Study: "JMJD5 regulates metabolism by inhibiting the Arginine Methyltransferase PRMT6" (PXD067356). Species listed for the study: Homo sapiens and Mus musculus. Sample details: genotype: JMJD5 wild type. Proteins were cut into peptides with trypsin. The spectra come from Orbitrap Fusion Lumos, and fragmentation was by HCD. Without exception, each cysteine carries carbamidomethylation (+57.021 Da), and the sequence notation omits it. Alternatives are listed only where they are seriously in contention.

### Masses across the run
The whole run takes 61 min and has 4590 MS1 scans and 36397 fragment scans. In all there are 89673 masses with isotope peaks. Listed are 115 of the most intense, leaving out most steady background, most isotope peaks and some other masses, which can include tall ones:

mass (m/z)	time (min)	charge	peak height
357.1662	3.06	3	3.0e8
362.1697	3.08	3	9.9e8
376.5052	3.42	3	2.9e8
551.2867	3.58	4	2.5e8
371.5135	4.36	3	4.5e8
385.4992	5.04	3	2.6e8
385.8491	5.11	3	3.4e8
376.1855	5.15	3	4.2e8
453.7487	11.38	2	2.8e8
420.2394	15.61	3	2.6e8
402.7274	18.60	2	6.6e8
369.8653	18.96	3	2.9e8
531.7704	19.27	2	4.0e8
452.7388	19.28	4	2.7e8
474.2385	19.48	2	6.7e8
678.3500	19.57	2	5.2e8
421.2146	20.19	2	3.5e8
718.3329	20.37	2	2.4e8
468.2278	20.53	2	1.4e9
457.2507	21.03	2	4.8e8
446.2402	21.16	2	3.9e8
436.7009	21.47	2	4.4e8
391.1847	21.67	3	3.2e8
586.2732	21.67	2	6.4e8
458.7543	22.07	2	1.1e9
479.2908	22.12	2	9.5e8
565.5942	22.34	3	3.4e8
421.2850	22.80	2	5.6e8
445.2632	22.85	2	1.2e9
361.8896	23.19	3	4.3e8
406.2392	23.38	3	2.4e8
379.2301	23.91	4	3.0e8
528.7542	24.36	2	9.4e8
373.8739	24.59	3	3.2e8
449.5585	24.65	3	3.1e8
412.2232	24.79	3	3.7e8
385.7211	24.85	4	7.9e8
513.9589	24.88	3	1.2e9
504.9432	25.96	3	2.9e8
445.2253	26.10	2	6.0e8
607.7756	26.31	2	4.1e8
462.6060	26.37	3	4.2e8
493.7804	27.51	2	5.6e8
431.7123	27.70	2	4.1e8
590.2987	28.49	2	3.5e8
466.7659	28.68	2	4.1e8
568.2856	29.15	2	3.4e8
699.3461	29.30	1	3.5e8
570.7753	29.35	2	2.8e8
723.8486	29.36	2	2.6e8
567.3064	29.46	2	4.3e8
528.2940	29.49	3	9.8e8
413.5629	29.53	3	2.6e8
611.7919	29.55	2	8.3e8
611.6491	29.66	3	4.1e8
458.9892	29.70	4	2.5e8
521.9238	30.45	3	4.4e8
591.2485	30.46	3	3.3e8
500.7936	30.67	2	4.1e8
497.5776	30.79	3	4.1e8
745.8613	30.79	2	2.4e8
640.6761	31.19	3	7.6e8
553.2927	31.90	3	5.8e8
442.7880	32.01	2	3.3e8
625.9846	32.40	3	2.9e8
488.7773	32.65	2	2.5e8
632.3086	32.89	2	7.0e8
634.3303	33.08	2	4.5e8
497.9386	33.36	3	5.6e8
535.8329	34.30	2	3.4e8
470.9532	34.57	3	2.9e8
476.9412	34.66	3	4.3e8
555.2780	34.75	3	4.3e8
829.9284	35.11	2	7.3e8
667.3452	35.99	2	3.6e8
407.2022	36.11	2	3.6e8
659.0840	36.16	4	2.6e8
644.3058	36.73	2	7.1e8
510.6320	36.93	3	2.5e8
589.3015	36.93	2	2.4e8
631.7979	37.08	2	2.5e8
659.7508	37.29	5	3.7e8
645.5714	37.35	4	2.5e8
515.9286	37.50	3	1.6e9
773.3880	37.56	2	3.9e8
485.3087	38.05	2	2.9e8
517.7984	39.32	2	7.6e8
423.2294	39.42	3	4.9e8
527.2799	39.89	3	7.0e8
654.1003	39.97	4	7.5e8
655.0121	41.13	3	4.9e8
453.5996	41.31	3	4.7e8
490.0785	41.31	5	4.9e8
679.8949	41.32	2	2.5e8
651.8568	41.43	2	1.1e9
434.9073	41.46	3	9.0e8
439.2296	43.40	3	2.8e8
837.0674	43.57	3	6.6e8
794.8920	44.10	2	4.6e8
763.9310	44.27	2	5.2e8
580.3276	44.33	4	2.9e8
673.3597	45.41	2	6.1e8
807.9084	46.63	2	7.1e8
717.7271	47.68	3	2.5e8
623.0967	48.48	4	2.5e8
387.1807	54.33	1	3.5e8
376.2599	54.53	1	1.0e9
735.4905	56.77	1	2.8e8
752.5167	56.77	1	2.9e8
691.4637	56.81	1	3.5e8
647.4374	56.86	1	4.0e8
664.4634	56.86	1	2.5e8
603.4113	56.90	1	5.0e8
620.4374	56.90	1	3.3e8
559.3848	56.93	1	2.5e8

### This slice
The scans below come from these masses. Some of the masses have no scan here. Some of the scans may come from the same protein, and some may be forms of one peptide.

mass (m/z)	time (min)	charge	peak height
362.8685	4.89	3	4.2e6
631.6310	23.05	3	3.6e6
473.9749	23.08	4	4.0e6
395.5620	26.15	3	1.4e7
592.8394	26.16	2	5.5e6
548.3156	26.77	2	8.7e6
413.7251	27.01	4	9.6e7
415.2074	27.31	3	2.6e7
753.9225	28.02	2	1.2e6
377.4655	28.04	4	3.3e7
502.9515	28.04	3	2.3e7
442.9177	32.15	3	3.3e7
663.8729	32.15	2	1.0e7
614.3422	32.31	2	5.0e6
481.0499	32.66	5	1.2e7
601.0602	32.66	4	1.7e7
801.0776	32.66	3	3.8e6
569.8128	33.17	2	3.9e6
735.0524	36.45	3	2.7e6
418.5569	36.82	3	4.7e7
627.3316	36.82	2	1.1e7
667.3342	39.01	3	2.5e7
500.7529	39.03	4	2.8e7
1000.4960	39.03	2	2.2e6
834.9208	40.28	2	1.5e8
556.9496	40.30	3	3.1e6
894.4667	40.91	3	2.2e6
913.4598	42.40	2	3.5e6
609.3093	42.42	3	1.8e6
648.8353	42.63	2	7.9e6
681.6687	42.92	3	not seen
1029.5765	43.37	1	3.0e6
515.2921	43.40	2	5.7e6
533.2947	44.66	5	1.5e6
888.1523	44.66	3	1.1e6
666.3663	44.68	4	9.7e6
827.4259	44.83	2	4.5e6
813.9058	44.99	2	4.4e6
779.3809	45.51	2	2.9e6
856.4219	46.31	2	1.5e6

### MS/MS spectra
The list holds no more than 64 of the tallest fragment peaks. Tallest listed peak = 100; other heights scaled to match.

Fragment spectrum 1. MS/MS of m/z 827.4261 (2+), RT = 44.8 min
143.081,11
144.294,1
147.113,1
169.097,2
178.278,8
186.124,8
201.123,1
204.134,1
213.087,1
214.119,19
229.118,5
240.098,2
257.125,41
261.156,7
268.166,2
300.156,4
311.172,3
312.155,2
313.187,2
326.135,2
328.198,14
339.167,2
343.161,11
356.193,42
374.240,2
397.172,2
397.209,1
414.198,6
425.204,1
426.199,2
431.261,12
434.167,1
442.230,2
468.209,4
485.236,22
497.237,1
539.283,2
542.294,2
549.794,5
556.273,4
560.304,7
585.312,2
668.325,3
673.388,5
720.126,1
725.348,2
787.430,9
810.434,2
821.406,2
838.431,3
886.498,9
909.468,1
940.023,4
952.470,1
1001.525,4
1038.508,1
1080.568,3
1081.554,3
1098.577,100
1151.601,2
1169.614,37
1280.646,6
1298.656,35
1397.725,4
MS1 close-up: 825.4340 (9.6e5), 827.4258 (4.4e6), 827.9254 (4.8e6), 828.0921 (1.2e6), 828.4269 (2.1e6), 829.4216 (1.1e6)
Potential peptides:
1. (carb)-VNVEAPDVNLEGLGGK | 80%
Fragment assignments:
b1+	143.081
y1+	147.113
int(AP)	169.097
y2-H2O+	186.124
int(VE-CO)	201.123
y2+	204.134
int(PD)	213.087
int(NV)	214.119
int(VE)	229.118
b2-NH3+	240.098
b2+	257.125
y3+	261.156
int(VEA)	300.156
int(PDV)	312.155
a3+	328.198
b3-NH3+	339.167
int(NVE)	343.161
b3+	356.193
y4+	374.240
int(VEAP)	397.209
int(NVEA)	414.198
int(PDVN)	426.199
y5+	431.261
int(DVNL)	442.230
b4-NH3+	468.209
b4+	485.236
int(PDVNL)	539.283
y6-H2O+	542.294
y11++	549.794
b5+	556.273
y6+	560.304
y12++	585.312
int(PDVNLE)	668.325
y7+	673.388
y8+	787.430
y9+	886.498
y10+	1001.525
y11-H2O+	1080.568
y11-NH3+	1081.554
y11+	1098.577
y12-H2O+	1151.601
y12+	1169.614
y13-H2O+	1280.646
y13+	1298.656
y14+	1397.725

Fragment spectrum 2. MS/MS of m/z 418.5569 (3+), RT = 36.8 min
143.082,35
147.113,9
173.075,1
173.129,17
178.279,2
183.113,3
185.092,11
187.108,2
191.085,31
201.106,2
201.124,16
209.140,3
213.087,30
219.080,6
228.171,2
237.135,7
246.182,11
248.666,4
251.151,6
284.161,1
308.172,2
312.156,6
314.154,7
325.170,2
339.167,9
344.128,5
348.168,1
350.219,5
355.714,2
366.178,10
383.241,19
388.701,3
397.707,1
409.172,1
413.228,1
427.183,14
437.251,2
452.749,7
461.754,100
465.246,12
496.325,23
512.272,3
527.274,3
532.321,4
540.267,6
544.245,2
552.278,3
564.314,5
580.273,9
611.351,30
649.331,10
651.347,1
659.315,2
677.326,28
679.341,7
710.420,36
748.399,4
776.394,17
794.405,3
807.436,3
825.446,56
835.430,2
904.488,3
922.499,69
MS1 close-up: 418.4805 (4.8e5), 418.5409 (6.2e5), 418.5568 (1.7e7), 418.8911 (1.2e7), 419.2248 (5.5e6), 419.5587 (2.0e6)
Potential peptides:
1. ISMPDVDLHVK | 99%
Fragment assignments:
y1+	147.113
a2+	173.129
b2-H2O+	183.113
int(PD-CO)	185.092
int(SM-CO)	191.085
b2+	201.124
int(HV-CO)	209.140
int(PD)	213.087
int(SM)	219.080
y2-H2O+	228.171
int(HV)	237.135
y2+	246.182
y4++	248.666
int(LH)	251.151
y8+++	308.172
int(PDV)	312.156
b3-H2O+	314.154
int(MPD)	344.128
int(LHV)	350.219
y6++	355.714
int(DLH)	366.178
y3+	383.241
y7++	413.228
int(PDVD)	427.183
y8-H2O++	452.749
y8++	461.754
int(VDLH)	465.246
y4+	496.325
y9++	527.274
int(PDVDL)	540.267
b5+	544.245
y5+	611.351
int(PDVDLH)	677.326
y6+	710.420
y7-H2O+	807.436
y7+	825.446
y8-H2O+	904.488
y8+	922.499

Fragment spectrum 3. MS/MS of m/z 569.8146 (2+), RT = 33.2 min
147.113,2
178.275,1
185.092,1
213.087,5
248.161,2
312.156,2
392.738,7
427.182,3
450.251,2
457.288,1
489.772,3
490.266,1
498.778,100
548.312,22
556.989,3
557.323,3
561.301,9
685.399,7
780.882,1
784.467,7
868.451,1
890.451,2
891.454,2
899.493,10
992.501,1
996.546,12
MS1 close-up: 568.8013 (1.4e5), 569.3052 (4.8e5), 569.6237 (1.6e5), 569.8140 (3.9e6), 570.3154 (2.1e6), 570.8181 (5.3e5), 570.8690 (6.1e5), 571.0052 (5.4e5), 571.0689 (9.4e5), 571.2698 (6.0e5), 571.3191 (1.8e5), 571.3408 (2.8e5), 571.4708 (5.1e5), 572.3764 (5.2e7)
Potential peptides:
1. (carb)-VPDVDIRGPK | 85%
Fragment assignments:
y1+	147.113
int(PD-CO)	185.092
int(PD)	213.087
int(PDV)	312.156
y7++	392.738
int(PDVD)	427.182
y8++	450.251
y4+	457.288
y9-H2O++	489.772
y9-NH3++	490.266
y9++	498.778
parent-NH3++	561.301
y6+	685.399
y7+	784.467
y8+	899.493
y9+	996.546

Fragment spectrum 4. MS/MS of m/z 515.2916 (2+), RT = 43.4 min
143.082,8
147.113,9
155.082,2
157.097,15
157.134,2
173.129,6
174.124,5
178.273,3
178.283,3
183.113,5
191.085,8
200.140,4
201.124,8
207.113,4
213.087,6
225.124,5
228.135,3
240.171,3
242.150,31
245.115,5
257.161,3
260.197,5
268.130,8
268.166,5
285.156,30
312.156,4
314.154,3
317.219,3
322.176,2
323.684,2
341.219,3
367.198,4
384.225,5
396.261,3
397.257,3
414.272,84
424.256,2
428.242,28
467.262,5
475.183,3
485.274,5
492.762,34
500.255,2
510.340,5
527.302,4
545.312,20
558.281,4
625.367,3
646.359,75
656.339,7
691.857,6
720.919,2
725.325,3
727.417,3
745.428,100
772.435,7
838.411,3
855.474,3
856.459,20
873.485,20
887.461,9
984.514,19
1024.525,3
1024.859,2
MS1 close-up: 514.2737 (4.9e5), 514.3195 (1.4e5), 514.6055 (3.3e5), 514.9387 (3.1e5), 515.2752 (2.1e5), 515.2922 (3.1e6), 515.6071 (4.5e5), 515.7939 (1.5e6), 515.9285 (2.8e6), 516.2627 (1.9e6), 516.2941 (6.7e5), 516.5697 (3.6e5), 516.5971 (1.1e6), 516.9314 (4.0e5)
Potential peptides:
1. (carb)-LQVTMPGIK | 85%
Fragment assignments:
y1+	147.113
int(PG)	155.082
b1+	157.097
int(VT-CO)	173.129
int(VT-H2O)	183.113
int(QV-CO)	200.140
int(VT)	201.124
int(QV)	228.135
a2+	257.161
y2+	260.197
b2-NH3+	268.130
int(PGI)	268.166
b2+	285.156
y3+	317.219
y6++	323.684
b3-NH3+	367.198
b3+	384.225
y4-H2O+	396.261
y4+	414.272
y8-H2O++	428.242
b4-H2O+	467.262
b4+	485.274
y5+	545.312
y6+	646.359
y7-H2O+	727.417
y7+	745.428
y8-H2O+	855.474
y8-NH3+	856.459
y8+	873.485

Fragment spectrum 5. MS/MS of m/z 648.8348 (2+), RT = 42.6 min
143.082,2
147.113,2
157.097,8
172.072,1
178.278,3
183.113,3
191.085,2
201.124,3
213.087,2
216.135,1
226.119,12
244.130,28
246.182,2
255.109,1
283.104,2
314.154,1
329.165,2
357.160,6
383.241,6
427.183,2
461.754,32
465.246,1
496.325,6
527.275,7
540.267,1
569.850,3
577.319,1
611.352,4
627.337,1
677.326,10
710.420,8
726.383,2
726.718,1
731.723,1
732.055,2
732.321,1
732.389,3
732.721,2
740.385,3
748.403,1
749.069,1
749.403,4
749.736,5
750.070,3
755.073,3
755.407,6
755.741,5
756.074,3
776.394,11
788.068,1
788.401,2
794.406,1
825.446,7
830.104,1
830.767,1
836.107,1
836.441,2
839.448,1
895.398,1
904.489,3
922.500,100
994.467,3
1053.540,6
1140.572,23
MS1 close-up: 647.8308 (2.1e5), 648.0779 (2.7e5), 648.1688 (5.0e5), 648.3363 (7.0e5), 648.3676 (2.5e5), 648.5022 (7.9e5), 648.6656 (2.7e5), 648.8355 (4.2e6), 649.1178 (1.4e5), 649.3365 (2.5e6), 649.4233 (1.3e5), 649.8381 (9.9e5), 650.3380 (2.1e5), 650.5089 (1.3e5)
Against scan 2, the neutral mass is about 43.01 Da heavier. Recurring here: that scan's y3+, y4+, y5+, y6+, y7+, y8+, y8++ and y9++. Moved by the same mass: scan 2's b2+ to 244.130.
Potential peptides:
1. (carb)-ISMPDVDLHVK | 85%
Fragment assignments:
y1+	147.113
b1+	157.097
int(PD)	213.087
a2+	216.135
b2-H2O+	226.119
b2+	244.130
y2+	246.182
b3-H2O+	357.160
y3+	383.241
int(PDVD)	427.183
y8++	461.754
int(VDLH)	465.246
y4+	496.325
y9++	527.275
int(PDVDL)	540.267
y5+	611.352
int(PDVDLH)	677.326
y6+	710.420
y7+	825.446
y8-H2O+	904.489
y8+	922.500
y9+	1053.540
y10+	1140.572

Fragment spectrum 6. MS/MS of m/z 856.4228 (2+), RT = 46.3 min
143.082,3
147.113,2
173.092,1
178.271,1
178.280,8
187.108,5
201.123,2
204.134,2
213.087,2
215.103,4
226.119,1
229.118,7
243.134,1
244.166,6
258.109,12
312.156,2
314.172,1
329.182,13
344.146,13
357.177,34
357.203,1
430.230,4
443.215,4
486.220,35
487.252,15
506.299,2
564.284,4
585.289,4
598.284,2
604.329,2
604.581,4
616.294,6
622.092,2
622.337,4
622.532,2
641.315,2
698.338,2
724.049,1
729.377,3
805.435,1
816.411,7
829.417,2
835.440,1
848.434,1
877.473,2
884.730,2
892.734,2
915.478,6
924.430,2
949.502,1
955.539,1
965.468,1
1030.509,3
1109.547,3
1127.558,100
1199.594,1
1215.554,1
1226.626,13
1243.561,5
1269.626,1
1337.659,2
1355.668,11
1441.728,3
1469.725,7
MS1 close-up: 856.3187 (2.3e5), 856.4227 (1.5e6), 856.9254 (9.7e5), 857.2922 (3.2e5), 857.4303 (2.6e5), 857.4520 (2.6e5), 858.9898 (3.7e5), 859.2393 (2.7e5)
Potential peptides:
1. (carb)-VDVEVPDVSLEGPEGK | 85%
Fragment assignments:
b1+	143.082
y1+	147.113
y2-NH3+	187.108
int(SL)	201.123
y2+	204.134
int(PD)	213.087
int(DV)	215.103
int(VE)	229.118
int(LE)	243.134
b2+	258.109
int(VPD)	312.156
a3+	329.182
int(DVE)	344.146
b3+	357.177
y4+	430.230
int(DVEV)	443.215
b4+	486.220
y5+	487.252
y11++	564.284
b5+	585.289
y6-H2O+	598.284
y6+	616.294
int(PDVSLE)	641.315
y7+	729.377
y8+	816.411
y9+	915.478
y10+	1030.509
y11-H2O+	1109.547
y11+	1127.558
y12+	1226.626
y13-H2O+	1337.659
y13+	1355.668

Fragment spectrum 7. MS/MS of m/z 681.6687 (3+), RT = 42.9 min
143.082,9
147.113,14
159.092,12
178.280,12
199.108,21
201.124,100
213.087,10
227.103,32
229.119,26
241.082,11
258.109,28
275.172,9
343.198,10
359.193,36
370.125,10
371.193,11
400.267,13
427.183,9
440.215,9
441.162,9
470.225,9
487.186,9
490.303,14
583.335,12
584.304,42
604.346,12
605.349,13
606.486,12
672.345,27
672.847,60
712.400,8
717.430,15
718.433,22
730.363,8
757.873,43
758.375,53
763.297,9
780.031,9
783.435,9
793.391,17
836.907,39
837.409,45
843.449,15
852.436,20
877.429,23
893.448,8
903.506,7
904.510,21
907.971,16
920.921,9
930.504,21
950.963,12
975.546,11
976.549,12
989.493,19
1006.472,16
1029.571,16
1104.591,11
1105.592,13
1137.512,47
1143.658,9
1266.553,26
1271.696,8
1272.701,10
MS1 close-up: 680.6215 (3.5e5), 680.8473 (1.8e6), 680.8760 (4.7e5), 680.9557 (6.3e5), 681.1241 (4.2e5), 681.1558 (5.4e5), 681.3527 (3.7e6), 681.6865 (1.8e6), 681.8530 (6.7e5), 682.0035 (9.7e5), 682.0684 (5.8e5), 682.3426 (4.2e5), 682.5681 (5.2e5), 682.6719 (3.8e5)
Potential peptides:
1. (carb)-VDISAPDVDVHGPDWHLK | 80%
Fragment assignments:
b1+	143.082
y1+	147.113
Imm-W	159.092
b2+	258.109
a3+	343.198
b3+	371.193
int(PDVD)	427.183
b4-H2O+	440.215
y4+	583.335
y13++	757.873
y13++ isotope	758.375
y14++	793.391
y15++	836.907
y15++ isotope	837.409
y7+	852.436
y16++	893.448
y17++	950.963
y8+	989.493

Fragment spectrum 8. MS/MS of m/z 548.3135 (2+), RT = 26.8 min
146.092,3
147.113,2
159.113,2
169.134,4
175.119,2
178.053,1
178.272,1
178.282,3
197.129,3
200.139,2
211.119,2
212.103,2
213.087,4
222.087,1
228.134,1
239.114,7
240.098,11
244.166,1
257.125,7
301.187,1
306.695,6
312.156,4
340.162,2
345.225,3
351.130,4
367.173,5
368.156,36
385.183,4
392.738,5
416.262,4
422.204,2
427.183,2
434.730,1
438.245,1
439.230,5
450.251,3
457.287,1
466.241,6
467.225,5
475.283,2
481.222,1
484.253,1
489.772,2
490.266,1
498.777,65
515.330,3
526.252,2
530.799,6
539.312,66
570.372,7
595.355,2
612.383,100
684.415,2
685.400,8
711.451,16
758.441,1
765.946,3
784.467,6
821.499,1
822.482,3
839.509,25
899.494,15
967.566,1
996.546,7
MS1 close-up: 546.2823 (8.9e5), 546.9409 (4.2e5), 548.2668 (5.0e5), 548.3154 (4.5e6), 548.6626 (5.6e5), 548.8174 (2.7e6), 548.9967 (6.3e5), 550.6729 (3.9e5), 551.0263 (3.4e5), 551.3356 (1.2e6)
Compared with scan 3, this peptide measures about 43.00 Da lighter. Shared peaks include that scan's y4+, y6+, y7+, y7++, y8+, y8++, y9+ and y9++.
Potential peptides:
1. VPDVDIRGPK | 99%
Fragment assignments:
y1+	147.113
a2+	169.134
b2+	197.129
int(PD)	213.087
y2+	244.166
y3+	301.187
b3+	312.156
y7++	392.738
int(PDVD)	427.183
y8++	450.251
y4+	457.287
y9-H2O++	489.772
y9-NH3++	490.266
y9++	498.777
b5+	526.252
parent-H2O++	539.312
y5+	570.372
y6+	685.400
y7+	784.467
y8+	899.494
y9+	996.546
Likely also present: QQQVPVAGIR [z=2] - y1+ 175.119, b2+ 257.125, y3+ 345.225, b3+ 385.183, y4+ 416.262, b4+ 484.253, y5+ 515.330, y6+ 612.383, y7+ 711.451, y8+ 839.509, y9+ 967.566

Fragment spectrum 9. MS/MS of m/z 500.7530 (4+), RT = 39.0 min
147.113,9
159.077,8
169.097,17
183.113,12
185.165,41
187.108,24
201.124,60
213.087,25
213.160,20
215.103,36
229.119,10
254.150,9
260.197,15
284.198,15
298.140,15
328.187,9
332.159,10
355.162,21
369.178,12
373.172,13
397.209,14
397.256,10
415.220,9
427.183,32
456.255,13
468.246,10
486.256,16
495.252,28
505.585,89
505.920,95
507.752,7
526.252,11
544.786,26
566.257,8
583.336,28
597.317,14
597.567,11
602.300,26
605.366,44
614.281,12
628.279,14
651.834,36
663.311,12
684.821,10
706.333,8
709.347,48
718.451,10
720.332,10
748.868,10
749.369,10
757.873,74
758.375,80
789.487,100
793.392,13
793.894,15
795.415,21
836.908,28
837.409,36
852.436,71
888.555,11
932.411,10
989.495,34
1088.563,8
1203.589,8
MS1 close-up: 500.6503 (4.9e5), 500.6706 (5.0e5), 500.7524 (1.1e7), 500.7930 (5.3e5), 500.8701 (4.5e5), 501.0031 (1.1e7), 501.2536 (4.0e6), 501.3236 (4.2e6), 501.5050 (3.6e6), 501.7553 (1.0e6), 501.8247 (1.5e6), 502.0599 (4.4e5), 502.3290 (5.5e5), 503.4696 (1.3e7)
Potential peptides:
1. VDISAPDVDVHGPDWHLK | 99%
Fragment assignments:
y1+	147.113
int(SA)	159.077
int(AP)	169.097
int(IS-H2O)	183.113
a2+	187.108
int(IS)	201.124
int(PD)	213.087
b2+	215.103
int(DI)	229.119
y2+	260.197
b3+	328.187
b4-H2O+	397.209
y3+	397.256
b4+	415.220
int(PDVD)	427.183
b5-H2O+	468.246
b5+	486.256
y8++	495.252
y13+++	505.585
y13+++ isotope	505.920
int(PDVDV)	526.252
y9++	544.786
y4+	583.336
y10++	602.300
y11++	651.834
int(PDVDVH)	663.311
y13-H2O++	748.868
y13-H2O++ isotope	749.369
y13++	757.873
y13++ isotope	758.375
y14++	793.392
y14++ isotope	793.894
y6+	795.415
y15++	836.908
y15++ isotope	837.409
y7+	852.436
y8+	989.495
y9+	1088.563
y10+	1203.589

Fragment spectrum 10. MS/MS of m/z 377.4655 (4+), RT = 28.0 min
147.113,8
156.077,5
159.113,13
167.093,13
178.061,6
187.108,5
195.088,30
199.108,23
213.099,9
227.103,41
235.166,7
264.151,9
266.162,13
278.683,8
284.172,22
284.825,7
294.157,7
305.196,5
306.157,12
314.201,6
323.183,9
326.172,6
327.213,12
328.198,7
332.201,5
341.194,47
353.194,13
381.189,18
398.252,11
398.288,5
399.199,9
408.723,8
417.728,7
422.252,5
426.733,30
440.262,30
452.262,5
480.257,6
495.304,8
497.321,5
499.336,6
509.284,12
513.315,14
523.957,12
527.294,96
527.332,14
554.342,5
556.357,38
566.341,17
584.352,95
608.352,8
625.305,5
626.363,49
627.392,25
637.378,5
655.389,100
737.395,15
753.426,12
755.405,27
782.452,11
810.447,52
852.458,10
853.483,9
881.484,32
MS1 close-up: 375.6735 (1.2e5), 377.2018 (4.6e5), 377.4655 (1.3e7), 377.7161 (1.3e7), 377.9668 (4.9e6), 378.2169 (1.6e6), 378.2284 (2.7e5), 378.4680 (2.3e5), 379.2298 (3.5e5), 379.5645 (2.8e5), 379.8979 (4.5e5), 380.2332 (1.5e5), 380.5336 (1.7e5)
Potential peptides:
1. AGLRVSAPEVSVGHK | 99%
Fragment assignments:
y1+	147.113
int(VS-CO)	159.113
int(GH-CO)	167.093
int(VS)	187.108
int(GH)	195.088
int(PE-CO)	199.108
int(PE)	227.103
y5++	264.151
y2-H2O+	266.162
y2+	284.172
y8+++	284.825
int(VGH)	294.157
y3-H2O+	323.183
int(PEV)	326.172
int(GLR)	327.213
b7++	328.198
y3+	341.194
int(SVGH)	381.189
b4+	398.252
y8-H2O++	417.728
y4-H2O+	422.252
y8++	426.733
y4+	440.262
b5+	497.321
y5-H2O+	509.284
y5+	527.294
a6+	556.357
b6-H2O+	566.341
b6+	584.352
y6-H2O+	608.352
y6+	626.363
a7+	627.392
b7-H2O+	637.378
b7+	655.389
y7-H2O+	737.395
y7+	755.405
y8+	852.458
b9+	881.484

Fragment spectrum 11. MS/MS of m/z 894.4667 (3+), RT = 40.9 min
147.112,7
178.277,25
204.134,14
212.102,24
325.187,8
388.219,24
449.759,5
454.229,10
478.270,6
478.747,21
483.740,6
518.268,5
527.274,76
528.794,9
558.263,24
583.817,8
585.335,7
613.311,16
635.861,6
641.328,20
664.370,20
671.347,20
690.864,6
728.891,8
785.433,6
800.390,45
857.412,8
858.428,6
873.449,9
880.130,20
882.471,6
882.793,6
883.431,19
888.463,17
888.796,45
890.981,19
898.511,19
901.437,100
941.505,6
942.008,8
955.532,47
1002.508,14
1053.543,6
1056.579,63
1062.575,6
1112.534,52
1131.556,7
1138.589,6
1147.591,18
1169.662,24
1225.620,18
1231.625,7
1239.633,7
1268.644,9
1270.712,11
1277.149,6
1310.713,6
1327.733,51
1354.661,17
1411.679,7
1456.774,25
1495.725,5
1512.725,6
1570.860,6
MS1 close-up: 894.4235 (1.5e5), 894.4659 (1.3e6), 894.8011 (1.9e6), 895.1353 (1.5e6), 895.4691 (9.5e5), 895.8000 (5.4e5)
Potential peptides:
1. (carb)-GSRVDIETPNLEGTLTGPRLGSPSGK | 75%
Fragment assignments:
y1+	147.112
y2+	204.134
int(PN)	212.102
int(PNL)	325.187
y4+	388.219
y9++	449.759
int(PNLE)	454.229
y10++	478.270
y11++	528.794
b5+	558.263
y12++	585.335
b11++	613.311
y13++	635.861
y14++	664.370
b6+	671.347
y15++	728.891
y16++	785.433
b7+	800.390
y18-NH3++	882.471
b8-H2O+	883.431
parent-H2O+++	888.463
parent-NH3+++	888.796
y18++	890.981
y9+	898.511
b8+	901.437
y19++	941.505
y19++ isotope	942.008
y10+	955.532
y11+	1056.579
y21++	1062.575
b10+	1112.534
b22-H2O++	1138.589
b22++	1147.591
y12+	1169.662
b11+	1225.620
b24++	1239.633
y13+	1270.712
y14-NH3+	1310.713
y14+	1327.733
b12+	1354.661
b13+	1411.679
y15+	1456.774
b14+	1512.725

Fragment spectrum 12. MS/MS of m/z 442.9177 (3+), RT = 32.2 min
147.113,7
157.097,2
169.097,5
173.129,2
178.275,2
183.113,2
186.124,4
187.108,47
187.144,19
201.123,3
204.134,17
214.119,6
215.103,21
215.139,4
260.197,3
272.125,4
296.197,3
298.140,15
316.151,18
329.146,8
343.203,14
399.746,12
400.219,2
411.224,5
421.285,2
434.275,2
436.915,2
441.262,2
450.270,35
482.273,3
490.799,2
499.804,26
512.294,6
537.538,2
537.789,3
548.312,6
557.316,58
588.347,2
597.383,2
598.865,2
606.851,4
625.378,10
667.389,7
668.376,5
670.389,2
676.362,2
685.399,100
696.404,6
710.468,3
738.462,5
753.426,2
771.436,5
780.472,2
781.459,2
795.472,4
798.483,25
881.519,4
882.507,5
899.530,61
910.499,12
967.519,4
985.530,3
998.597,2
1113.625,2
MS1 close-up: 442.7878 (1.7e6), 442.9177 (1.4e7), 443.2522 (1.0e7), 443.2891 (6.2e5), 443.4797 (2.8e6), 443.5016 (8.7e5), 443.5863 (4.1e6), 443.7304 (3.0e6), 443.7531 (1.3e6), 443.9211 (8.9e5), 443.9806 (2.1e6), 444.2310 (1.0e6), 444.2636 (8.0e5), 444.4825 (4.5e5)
Potential peptides:
1. GGVDVTLPRVEGK | 99%
Fragment assignments:
y1+	147.113
int(GV)	157.097
int(VT-CO)	173.129
int(VT-H2O)	183.113
a3+	186.124
y2-NH3+	187.108
int(TL-CO)	187.144
int(VT)	201.123
y2+	204.134
b3+	214.119
int(VD)	215.103
int(TL)	215.139
int(GVD)	272.125
y3-NH3+	316.151
b4+	329.146
y6++	343.203
y7++	399.746
parent-H2O+++	436.915
y8-H2O++	441.262
y8++	450.270
int(PRVE)	482.273
y9-H2O++	490.799
y9++	499.804
y10-H2O++	548.312
y10++	557.316
y5+	588.347
y11++	606.851
y6-H2O+	667.389
y6-NH3+	668.376
y6+	685.399
y7-H2O+	780.472
y7-NH3+	781.459
y7+	798.483
y8-H2O+	881.519
y8-NH3+	882.507
y8+	899.530
y9+	998.597
y10+	1113.625

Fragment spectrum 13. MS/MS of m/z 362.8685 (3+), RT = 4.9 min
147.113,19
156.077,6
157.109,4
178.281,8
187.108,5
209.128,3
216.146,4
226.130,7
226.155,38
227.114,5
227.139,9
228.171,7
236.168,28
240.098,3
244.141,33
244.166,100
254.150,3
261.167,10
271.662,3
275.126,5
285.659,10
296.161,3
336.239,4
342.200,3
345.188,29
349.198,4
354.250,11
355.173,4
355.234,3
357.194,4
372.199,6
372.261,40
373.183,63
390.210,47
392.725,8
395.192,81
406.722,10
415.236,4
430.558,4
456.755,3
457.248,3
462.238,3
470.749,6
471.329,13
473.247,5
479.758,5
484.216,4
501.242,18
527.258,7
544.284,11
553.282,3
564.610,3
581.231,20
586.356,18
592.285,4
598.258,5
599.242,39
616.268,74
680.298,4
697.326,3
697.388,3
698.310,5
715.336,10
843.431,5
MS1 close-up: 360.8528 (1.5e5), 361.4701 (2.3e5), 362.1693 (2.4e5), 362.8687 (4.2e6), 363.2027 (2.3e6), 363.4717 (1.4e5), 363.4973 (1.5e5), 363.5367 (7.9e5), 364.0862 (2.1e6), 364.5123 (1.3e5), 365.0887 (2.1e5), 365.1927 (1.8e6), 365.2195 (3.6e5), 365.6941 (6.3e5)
Potential peptides:
1. RSEQDVKPK | 99%
Fragment assignments:
y1+	147.113
a2+	216.146
b2-H2O+	226.130
y2-H2O+	226.155
b2-NH3+	227.114
y2-NH3+	227.139
int(VK)	228.171
y4++	236.168
b2+	244.141
y2+	244.166
a3+	345.188
y6-NH3++	349.198
y3-H2O+	354.250
b3-H2O+	355.173
y3-NH3+	355.234
parent-NH3+++	357.194
y3+	372.261
b3+	373.183
b8++	470.749
y4+	471.329
a4+	473.247
b4-NH3+	484.216
b4+	501.242
y5+	586.356
b5-H2O+	598.258
b5-NH3+	599.242
b5+	616.268
b6-H2O+	697.326
y6-NH3+	697.388
b6-NH3+	698.310
b6+	715.336
b7+	843.431

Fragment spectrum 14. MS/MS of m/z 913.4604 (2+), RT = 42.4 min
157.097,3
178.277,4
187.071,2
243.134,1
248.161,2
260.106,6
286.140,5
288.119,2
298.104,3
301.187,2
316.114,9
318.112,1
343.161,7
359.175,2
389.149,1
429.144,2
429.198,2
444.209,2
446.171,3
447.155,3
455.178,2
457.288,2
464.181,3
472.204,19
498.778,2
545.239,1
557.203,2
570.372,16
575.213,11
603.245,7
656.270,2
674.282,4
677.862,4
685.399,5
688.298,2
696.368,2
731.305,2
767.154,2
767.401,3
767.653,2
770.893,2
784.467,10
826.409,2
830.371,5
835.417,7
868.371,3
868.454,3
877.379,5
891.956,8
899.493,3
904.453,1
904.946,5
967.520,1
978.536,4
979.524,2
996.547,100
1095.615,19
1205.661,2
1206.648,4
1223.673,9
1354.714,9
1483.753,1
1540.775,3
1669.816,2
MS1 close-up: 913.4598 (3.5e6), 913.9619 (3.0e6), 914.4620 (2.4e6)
Relative to scan 3, this peptide measures about 687.29 Da heavier. The peaks in common include scan 3's y4+, y6+, y7+, y8+, y9+ and y9++.
Potential peptides:
1. (carb)-IEGEMQVPDVDIRGPK | 85%
Fragment assignments:
b1+	157.097
int(EG)	187.071
int(MQ)	260.106
b2+	286.140
int(EGE-H2O)	298.104
y3+	301.187
int(EGE)	316.114
int(GEM)	318.112
b3+	343.161
int(MQV)	359.175
int(EMQ)	389.149
a4+	444.209
int(GEMQ)	446.171
int(EGEM)	447.155
y4+	457.288
b4+	472.204
y9++	498.778
y5+	570.372
b5+	603.245
y12++	677.862
y6+	685.399
int(PDVDIR)	696.368
b6+	731.305
y14++	770.893
y7+	784.467
y15-H2O++	826.409
b7+	830.371
y15++	835.417
y8+	899.493
parent-H2O++	904.453
parent-NH3++	904.946
y9-H2O+	978.536
y9-NH3+	979.524
y9+	996.547
y10+	1095.615
y11-H2O+	1205.661
y11-NH3+	1206.648
y11+	1223.673
y12+	1354.714
y13+	1483.753
y14+	1540.775
y15+	1669.816

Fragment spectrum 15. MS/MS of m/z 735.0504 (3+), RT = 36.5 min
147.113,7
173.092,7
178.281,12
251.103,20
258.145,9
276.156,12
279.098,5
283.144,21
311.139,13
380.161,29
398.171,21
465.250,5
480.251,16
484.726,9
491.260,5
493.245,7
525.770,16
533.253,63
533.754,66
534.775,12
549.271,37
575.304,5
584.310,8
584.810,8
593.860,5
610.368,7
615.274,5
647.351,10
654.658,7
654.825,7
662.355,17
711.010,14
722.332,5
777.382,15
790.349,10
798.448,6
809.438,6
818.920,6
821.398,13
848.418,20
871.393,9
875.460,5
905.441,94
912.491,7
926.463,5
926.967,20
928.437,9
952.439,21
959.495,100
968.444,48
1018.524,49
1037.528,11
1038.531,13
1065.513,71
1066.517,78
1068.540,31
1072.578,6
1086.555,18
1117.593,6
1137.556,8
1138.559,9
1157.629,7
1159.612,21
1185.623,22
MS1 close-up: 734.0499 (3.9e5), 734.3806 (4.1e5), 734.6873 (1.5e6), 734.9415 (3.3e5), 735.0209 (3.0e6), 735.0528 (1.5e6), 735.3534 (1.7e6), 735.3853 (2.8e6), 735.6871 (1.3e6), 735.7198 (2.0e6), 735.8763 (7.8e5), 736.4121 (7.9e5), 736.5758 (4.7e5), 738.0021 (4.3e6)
Potential peptides:
1. ATPRLASTNSSVLGADLPSSMK | 99%
Fragment assignments:
y1+	147.113
b2+	173.092
b10-H2O++	491.260
b11-H2O++	534.775
y5+	549.271
b12-H2O++	584.310
b12-H2O++ isotope	584.810
b6+	610.368
y6+	662.355
y7+	777.382
b8+	798.448
y8+	848.418
y9+	905.441
b9+	912.491
y10+	1018.524
b11-H2O+	1068.540
b11+	1086.555
y11+	1117.593
a12+	1157.629
b12+	1185.623

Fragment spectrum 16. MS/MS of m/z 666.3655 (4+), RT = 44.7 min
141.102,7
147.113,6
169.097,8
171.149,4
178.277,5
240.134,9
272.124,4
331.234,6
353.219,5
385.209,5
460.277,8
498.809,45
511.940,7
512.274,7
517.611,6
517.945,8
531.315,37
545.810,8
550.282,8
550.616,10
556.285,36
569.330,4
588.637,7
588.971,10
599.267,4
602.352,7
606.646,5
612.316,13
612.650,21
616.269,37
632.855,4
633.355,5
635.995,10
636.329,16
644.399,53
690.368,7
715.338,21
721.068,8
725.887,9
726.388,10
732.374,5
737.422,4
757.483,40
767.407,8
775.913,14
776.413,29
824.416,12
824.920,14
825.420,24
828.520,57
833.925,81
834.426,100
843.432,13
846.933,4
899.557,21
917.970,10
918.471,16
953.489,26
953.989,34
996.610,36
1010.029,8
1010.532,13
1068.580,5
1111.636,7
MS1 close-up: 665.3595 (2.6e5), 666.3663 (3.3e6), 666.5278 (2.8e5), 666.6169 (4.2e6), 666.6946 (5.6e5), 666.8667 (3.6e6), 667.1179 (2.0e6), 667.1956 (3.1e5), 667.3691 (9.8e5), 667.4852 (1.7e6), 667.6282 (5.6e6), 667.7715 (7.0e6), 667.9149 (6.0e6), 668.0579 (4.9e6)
Relative to scan 13, this peptide measures about 1575.85 Da heavier. Recurring here: that scan's b5+, b6+, b7+ and y1+.
Potential peptides:
1. RSEQDVKPKPVDATDPAALIAEALK | 99%
Fragment assignments:
int(PA-CO)	141.102
y1+	147.113
int(PA)	169.097
int(PAA)	240.134
int(AEA)	272.124
y3+	331.234
int(PAAL)	353.219
int(IAEA)	385.209
y4+	460.277
y10++	498.809
b14+++	517.945
y5+	531.315
b15+++	556.285
b16+++	588.637
b16+++ isotope	588.971
int(PVDATD)	599.267
b17+++	612.316
b17+++ isotope	612.650
b5+	616.269
b11++	632.855
y13-H2O++	633.355
b18+++	635.995
b18+++ isotope	636.329
y6+	644.399
b12++	690.368
b6+	715.338
b13++	725.887
b13++ isotope	726.388
y7+	757.483
b14-H2O++	767.407
b14++	776.413
b15-H2O++	824.920
b7-H2O+	825.420
y8+	828.520
b15++	833.925
b15++ isotope	834.426
b7+	843.432
y9+	899.557
b17++	917.970
b17++ isotope	918.471
b18++	953.489
b18++ isotope	953.989
y10+	996.610
b19++	1010.029
b19++ isotope	1010.532
b9+	1068.580
y11+	1111.636

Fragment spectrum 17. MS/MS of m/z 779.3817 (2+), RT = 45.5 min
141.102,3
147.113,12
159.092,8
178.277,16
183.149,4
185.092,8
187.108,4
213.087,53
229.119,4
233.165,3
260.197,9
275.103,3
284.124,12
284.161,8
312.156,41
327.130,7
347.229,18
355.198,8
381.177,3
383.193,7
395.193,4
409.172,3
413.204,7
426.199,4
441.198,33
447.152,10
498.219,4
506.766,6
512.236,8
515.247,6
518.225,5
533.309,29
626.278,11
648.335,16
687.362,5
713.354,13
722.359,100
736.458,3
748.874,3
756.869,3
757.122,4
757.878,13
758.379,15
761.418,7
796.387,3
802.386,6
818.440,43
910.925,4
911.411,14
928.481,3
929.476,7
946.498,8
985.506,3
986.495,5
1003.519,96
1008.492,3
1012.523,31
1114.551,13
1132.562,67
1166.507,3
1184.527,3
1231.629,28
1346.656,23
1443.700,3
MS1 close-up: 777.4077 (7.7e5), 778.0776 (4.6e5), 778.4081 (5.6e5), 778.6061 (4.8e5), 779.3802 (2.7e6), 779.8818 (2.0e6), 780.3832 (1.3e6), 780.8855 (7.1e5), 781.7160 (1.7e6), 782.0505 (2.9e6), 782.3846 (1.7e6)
Potential peptides:
1. (carb)-APDVEGQGLDWSLK | 85%
Fragment assignments:
y1+	147.113
Imm-W	159.092
int(PD-CO)	185.092
int(PD)	213.087
int(VE)	229.119
y2+	260.197
int(PDV)	312.156
b3+	327.130
y3+	347.229
b4+	426.199
int(PDVE)	441.198
int(PDVEG)	498.219
y4+	533.309
int(PDVEGQ)	626.278
y5+	648.335
y13-H2O++	713.354
y13++	722.359
y6+	761.418
y7+	818.440
y8-H2O+	928.481
y8-NH3+	929.476
y8+	946.498
y9-H2O+	985.506
y9-NH3+	986.495
y9+	1003.519
y10-H2O+	1114.551
y10+	1132.562
y11+	1231.629
y12+	1346.656
y13+	1443.700

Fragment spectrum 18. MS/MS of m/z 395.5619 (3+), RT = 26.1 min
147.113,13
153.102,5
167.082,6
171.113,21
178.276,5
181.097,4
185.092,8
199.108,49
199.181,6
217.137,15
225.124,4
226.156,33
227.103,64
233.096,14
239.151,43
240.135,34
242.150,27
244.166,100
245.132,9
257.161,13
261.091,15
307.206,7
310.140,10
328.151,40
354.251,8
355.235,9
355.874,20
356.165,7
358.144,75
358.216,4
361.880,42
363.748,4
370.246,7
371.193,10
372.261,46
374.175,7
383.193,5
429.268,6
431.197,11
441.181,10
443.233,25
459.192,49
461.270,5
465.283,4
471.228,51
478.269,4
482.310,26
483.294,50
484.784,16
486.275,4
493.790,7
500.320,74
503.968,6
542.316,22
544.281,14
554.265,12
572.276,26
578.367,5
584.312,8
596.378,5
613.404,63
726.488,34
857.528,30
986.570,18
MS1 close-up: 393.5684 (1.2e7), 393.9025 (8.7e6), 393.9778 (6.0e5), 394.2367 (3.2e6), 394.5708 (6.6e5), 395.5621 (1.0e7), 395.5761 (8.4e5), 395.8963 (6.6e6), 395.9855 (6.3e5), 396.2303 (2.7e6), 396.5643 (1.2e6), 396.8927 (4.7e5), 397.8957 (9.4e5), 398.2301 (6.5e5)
Potential peptides:
1. TPEMIIQKPK | 99%
Fragment assignments:
y1+	147.113
a2+	171.113
b2-H2O+	181.097
b2+	199.108
int(MI-CO)	217.137
y2-H2O+	226.156
int(PE)	227.103
int(EM-CO)	233.096
y4-NH3++	242.150
y2+	244.166
int(MI)	245.132
int(QK)	257.161
int(EM)	261.091
y5++	307.206
b3-H2O+	310.140
b3+	328.151
y3-H2O+	354.251
y3-NH3+	355.235
int(EMI-H2O)	356.165
int(PEM)	358.144
int(MII)	358.216
y9+++	361.880
y6++	363.748
int(IQK)	370.246
y3+	372.261
int(EMI)	374.175
y7++	429.268
a4+	431.197
b4-H2O+	441.181
b4+	459.192
int(PEMI)	471.228
y4-H2O+	482.310
y4-NH3+	483.294
y8-H2O++	484.784
int(MIIQ)	486.275
y8++	493.790
y4+	500.320
y9++	542.316
a5+	544.281
b5-H2O+	554.265
b5+	572.276
int(PEMII)	584.312
y5-NH3+	596.378
y5+	613.404
y6+	726.488
y7+	857.528
y8+	986.570

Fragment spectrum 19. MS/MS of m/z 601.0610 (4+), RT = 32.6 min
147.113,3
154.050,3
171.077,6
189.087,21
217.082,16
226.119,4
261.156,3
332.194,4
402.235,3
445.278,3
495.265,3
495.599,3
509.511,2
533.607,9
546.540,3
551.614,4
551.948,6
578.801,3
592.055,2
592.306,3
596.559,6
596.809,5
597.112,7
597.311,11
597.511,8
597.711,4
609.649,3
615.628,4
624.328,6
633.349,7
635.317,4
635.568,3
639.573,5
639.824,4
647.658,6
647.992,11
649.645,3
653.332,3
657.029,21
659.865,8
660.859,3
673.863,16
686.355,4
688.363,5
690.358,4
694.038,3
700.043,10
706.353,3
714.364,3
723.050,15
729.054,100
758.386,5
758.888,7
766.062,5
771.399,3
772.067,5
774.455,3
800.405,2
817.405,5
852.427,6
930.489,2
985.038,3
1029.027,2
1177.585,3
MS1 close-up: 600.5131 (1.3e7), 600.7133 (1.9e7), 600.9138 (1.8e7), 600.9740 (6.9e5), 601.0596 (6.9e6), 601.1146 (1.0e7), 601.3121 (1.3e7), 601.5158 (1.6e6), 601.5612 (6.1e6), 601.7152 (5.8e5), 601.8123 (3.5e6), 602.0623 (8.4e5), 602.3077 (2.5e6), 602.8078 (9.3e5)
Potential peptides:
1. SESEATSERVLFGPHMLKPTGK | 90%
Fragment assignments:
y1+	147.113
a2+	189.087
b2+	217.082
y4+	402.235
parent-H2O++++	596.559
parent-NH3++++	596.809
y17+++	633.349
y18+++	657.029
y19+++	700.043
y20+++	729.054
y21+++	772.067
y7+	774.455
y18++	985.038

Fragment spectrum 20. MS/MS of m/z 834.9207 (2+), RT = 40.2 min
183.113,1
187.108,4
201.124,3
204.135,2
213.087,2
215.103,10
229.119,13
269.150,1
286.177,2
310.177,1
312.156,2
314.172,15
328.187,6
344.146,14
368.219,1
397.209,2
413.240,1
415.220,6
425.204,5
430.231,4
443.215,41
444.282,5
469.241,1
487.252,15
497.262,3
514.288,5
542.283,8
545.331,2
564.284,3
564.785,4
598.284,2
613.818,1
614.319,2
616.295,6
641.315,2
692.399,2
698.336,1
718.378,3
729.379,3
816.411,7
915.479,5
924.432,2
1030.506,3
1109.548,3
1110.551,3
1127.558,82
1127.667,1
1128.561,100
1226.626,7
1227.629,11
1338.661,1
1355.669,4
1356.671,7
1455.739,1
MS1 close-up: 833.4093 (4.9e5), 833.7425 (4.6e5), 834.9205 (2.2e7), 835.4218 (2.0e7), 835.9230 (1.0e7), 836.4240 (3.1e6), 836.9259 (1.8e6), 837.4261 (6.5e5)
Relative to scan 6, the neutral mass is about 43.00 Da lighter. Shared peaks include that scan's y7+, y8+, y9+, y10+, y11+, y11++, y12+ and y13+. Shifted by that mass: scan 6's b2+ to 215.103, b3+ to 314.172, b4+ to 443.215, b5+ to 542.283.
Potential peptides:
1. VDVEVPDVSLEGPEGK | 99%
Fragment assignments:
int(SL-H2O)	183.113
a2+	187.108
int(SL)	201.124
y2+	204.135
int(PD)	213.087
b2+	215.103
int(VE)	229.119
a3+	286.177
int(VEV-H2O)	310.177
int(VPD)	312.156
b3+	314.172
int(VEV)	328.187
int(DVE)	344.146
int(LEGP)	397.209
a4+	415.220
b4-H2O+	425.204
y4+	430.231
b4+	443.215
y5-H2O+	469.241
y5+	487.252
a5+	514.288
b5+	542.283
y11++	564.284
y11++ isotope	564.785
y6-H2O+	598.284
y12++	613.818
y6+	616.295
int(PDVSLE)	641.315
y7+	729.379
y8+	816.411
y9+	915.479
y10+	1030.506
y11-H2O+	1109.548
y11-H2O+ isotope	1110.551
y11+	1127.558
y11+ isotope	1128.561
y12+	1226.626
y13+	1355.669

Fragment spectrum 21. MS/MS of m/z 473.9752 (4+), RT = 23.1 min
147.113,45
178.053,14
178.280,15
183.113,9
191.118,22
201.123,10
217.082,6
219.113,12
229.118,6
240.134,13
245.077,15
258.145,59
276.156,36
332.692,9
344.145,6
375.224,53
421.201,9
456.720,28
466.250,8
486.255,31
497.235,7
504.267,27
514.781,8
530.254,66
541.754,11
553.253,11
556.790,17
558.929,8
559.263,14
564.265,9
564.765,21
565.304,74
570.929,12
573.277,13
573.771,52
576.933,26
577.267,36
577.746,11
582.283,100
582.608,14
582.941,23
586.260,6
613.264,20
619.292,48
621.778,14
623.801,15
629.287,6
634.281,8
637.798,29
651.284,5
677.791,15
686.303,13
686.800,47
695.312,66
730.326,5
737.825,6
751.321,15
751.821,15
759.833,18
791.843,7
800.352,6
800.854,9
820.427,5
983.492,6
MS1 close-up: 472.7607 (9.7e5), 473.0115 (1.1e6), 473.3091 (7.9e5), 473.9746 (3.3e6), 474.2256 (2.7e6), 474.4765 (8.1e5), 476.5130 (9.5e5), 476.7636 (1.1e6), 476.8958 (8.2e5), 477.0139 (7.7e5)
Potential peptides:
1. FAYRYRSDSQDEVEK | 99%
Fragment assignments:
y1+	147.113
a2+	191.118
int(EV-CO)	201.123
int(DE-CO)	217.082
b2+	219.113
int(EV)	229.118
int(DE)	245.077
y2-H2O+	258.145
y2+	276.156
int(DEV)	344.145
y3+	375.224
y4-H2O+	486.255
y4+	504.267
b8++	530.254
y13+++	558.929
y13+++ isotope	559.263
b9-H2O++	564.765
b9++	573.771
y14+++	582.608
y14+++ isotope	582.941
y5+	619.292
b10-NH3++	629.287
b10++	637.798
b11-H2O++	686.303
b11-NH3++	686.800
b11++	695.312
y6-NH3+	730.326
b12-NH3++	751.321
b12-NH3++ isotope	751.821
b12++	759.833
b13-NH3++	800.854

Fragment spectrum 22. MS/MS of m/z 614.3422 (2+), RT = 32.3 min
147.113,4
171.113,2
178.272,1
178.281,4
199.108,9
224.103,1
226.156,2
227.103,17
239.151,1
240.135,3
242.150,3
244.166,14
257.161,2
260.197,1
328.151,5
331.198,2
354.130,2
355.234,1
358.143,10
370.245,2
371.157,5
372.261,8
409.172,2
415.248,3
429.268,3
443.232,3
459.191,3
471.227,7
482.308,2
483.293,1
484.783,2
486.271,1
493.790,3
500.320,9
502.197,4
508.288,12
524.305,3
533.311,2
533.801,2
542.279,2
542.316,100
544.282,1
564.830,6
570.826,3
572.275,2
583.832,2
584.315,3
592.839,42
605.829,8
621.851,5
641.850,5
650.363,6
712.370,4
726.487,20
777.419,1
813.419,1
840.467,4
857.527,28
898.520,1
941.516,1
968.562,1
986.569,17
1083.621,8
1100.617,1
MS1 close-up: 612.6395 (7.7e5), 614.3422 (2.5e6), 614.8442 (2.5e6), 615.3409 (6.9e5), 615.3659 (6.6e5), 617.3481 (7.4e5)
Against scan 18, the neutral mass is about 43.01 Da heavier. The peaks in common include scan 18's y3+, y4+, y6+, y7+, y7++, y8+, y8++ and y9++. Moved by the same mass: scan 18's b3+ to 371.157, b4+ to 502.197.
Potential peptides:
1. (carb)-TPEMIIQKPK | 90%
Fragment assignments:
y1+	147.113
int(PE-CO)	199.108
b2-H2O+	224.103
y2-H2O+	226.156
int(PE)	227.103
int(IQ)	242.150
y2+	244.166
int(QK)	257.161
y3-NH3+	355.234
int(PEM)	358.143
int(IQK)	370.245
b3+	371.157
y3+	372.261
y7++	429.268
int(PEMI)	471.227
y4-H2O+	482.308
y4-NH3+	483.293
y8-H2O++	484.783
y8++	493.790
y4+	500.320
b4+	502.197
y9-H2O++	533.311
y9-NH3++	533.801
y9++	542.316
int(PEMII)	584.315
parent-NH3++	605.829
int(PEMIIQ)	712.370
y6+	726.487
y7+	857.527
y8-H2O+	968.562
y8+	986.569
y9+	1083.621

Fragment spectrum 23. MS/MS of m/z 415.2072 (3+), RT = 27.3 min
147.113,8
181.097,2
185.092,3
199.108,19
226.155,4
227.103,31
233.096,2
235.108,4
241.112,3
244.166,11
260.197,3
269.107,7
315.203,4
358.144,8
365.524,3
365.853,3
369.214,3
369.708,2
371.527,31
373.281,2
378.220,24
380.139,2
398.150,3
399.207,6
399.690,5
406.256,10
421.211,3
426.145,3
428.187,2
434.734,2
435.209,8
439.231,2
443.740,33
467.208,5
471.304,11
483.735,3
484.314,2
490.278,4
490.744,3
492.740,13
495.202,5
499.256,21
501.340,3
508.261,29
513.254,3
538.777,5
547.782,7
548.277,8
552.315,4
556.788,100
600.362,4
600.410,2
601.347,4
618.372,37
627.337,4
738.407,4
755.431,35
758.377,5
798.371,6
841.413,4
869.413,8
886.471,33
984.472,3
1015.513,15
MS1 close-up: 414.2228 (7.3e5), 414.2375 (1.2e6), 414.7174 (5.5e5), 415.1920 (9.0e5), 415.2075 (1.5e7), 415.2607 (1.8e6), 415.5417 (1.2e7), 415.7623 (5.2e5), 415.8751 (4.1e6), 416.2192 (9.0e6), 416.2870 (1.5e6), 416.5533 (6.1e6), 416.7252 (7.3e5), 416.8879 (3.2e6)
Potential peptides:
1. MPEMHFRAPK | 99%
Fragment assignments:
y1+	147.113
int(PE-CO)	199.108
y2-H2O+	226.155
int(PE)	227.103
int(MH-CO)	241.112
y2+	244.166
int(MH)	269.107
y3+	315.203
b3+	358.144
y6-NH3++	369.708
y9+++	371.527
y6++	378.220
int(EMH-H2O)	380.139
int(EMH)	398.150
y7++	443.740
y4+	471.304
int(PEMH)	495.202
y8-H2O++	499.256
y8++	508.261
y9-H2O++	547.782
y9-NH3++	548.277
y9++	556.788
y5-NH3+	601.347
y5+	618.372
y6-NH3+	738.407
y6+	755.431
int(PEMHFR)	798.371
y7+	886.471
y8+	1015.513

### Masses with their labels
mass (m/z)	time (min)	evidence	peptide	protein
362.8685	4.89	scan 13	RSEQDVKPK	MTFR1
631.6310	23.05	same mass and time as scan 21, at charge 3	FAYRYRSDSQDEVEK	MTFR1
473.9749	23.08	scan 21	FAYRYRSDSQDEVEK	MTFR1
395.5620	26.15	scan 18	TPEMIIQKPK	AHNAK
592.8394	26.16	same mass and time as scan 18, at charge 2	TPEMIIQKPK	AHNAK
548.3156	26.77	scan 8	VPDVDIRGPK	AHNAK
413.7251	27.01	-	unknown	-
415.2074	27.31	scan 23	MPEMHFRAPK	AHNAK
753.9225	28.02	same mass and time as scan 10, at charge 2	AGLRVSAPEVSVGHK	AHNAK
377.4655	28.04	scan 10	AGLRVSAPEVSVGHK	AHNAK
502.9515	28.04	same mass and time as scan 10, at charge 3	AGLRVSAPEVSVGHK	AHNAK
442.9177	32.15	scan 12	GGVDVTLPRVEGK	AHNAK
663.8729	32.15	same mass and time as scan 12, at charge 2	GGVDVTLPRVEGK	AHNAK
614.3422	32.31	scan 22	(carb)-TPEMIIQKPK	AHNAK
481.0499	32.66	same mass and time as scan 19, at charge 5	SESEATSERVLFGPHMLKPTGK	MTFR1
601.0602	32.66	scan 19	SESEATSERVLFGPHMLKPTGK	MTFR1
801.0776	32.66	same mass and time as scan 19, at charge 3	SESEATSERVLFGPHMLKPTGK	MTFR1
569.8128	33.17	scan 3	(carb)-VPDVDIRGPK	AHNAK
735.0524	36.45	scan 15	ATPRLASTNSSVLGADLPSSMK	TCOF1
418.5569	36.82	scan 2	ISMPDVDLHVK	AHNAK
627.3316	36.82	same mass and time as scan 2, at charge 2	ISMPDVDLHVK	AHNAK
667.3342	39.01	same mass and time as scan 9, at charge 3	VDISAPDVDVHGPDWHLK	AHNAK
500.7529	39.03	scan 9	VDISAPDVDVHGPDWHLK	AHNAK
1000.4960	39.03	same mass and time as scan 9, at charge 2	VDISAPDVDVHGPDWHLK	AHNAK
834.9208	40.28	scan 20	VDVEVPDVSLEGPEGK	AHNAK
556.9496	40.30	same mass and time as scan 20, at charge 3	VDVEVPDVSLEGPEGK	AHNAK
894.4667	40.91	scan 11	(carb)-GSRVDIETPNLEGTLTGPRLGSPSGK (uncertain)	AHNAK, if the peptide is right
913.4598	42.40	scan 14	(carb)-IEGEMQVPDVDIRGPK	AHNAK
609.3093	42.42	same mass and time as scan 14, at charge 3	(carb)-IEGEMQVPDVDIRGPK	AHNAK
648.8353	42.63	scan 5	(carb)-ISMPDVDLHVK	AHNAK
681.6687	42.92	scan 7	(carb)-VDISAPDVDVHGPDWHLK (uncertain)	AHNAK, if the peptide is right
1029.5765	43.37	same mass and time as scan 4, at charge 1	(carb)-LQVTMPGIK	AHNAK
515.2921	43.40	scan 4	(carb)-LQVTMPGIK	AHNAK
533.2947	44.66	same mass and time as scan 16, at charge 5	RSEQDVKPKPVDATDPAALIAEALK	MTFR1
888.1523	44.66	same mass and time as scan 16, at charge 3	RSEQDVKPKPVDATDPAALIAEALK	MTFR1
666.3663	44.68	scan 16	RSEQDVKPKPVDATDPAALIAEALK	MTFR1
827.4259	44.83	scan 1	(carb)-VNVEAPDVNLEGLGGK (uncertain)	AHNAK, if the peptide is right
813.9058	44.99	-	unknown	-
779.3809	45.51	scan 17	(carb)-APDVEGQGLDWSLK	AHNAK
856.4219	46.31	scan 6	(carb)-VDVEVPDVSLEGPEGK	AHNAK

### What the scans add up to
- Scans 2, 3, 4, 5, 6, 8, 9, 10, 12, 14, 17, 18, 20, 22 and 23: 11 peptides of Neuroblast differentiation-associated protein AHNAK (AHNAK, Q09666). These scans cover residues 244-252, 327-341, 490-499, 585-597, 697-707, 1057-1066, 1092-1107, 1112-1125, 1290-1305 and 1364-1381 of its 5890 residues. Scans 1, 7 and 11 may belong here too.
- Scans 13, 16, 19 and 21: 4 peptides of Mitochondrial fission regulator 1 (MTFR1, Q15390). These scans cover residues 255-279, 282-296 and 301-322 of its 333 residues.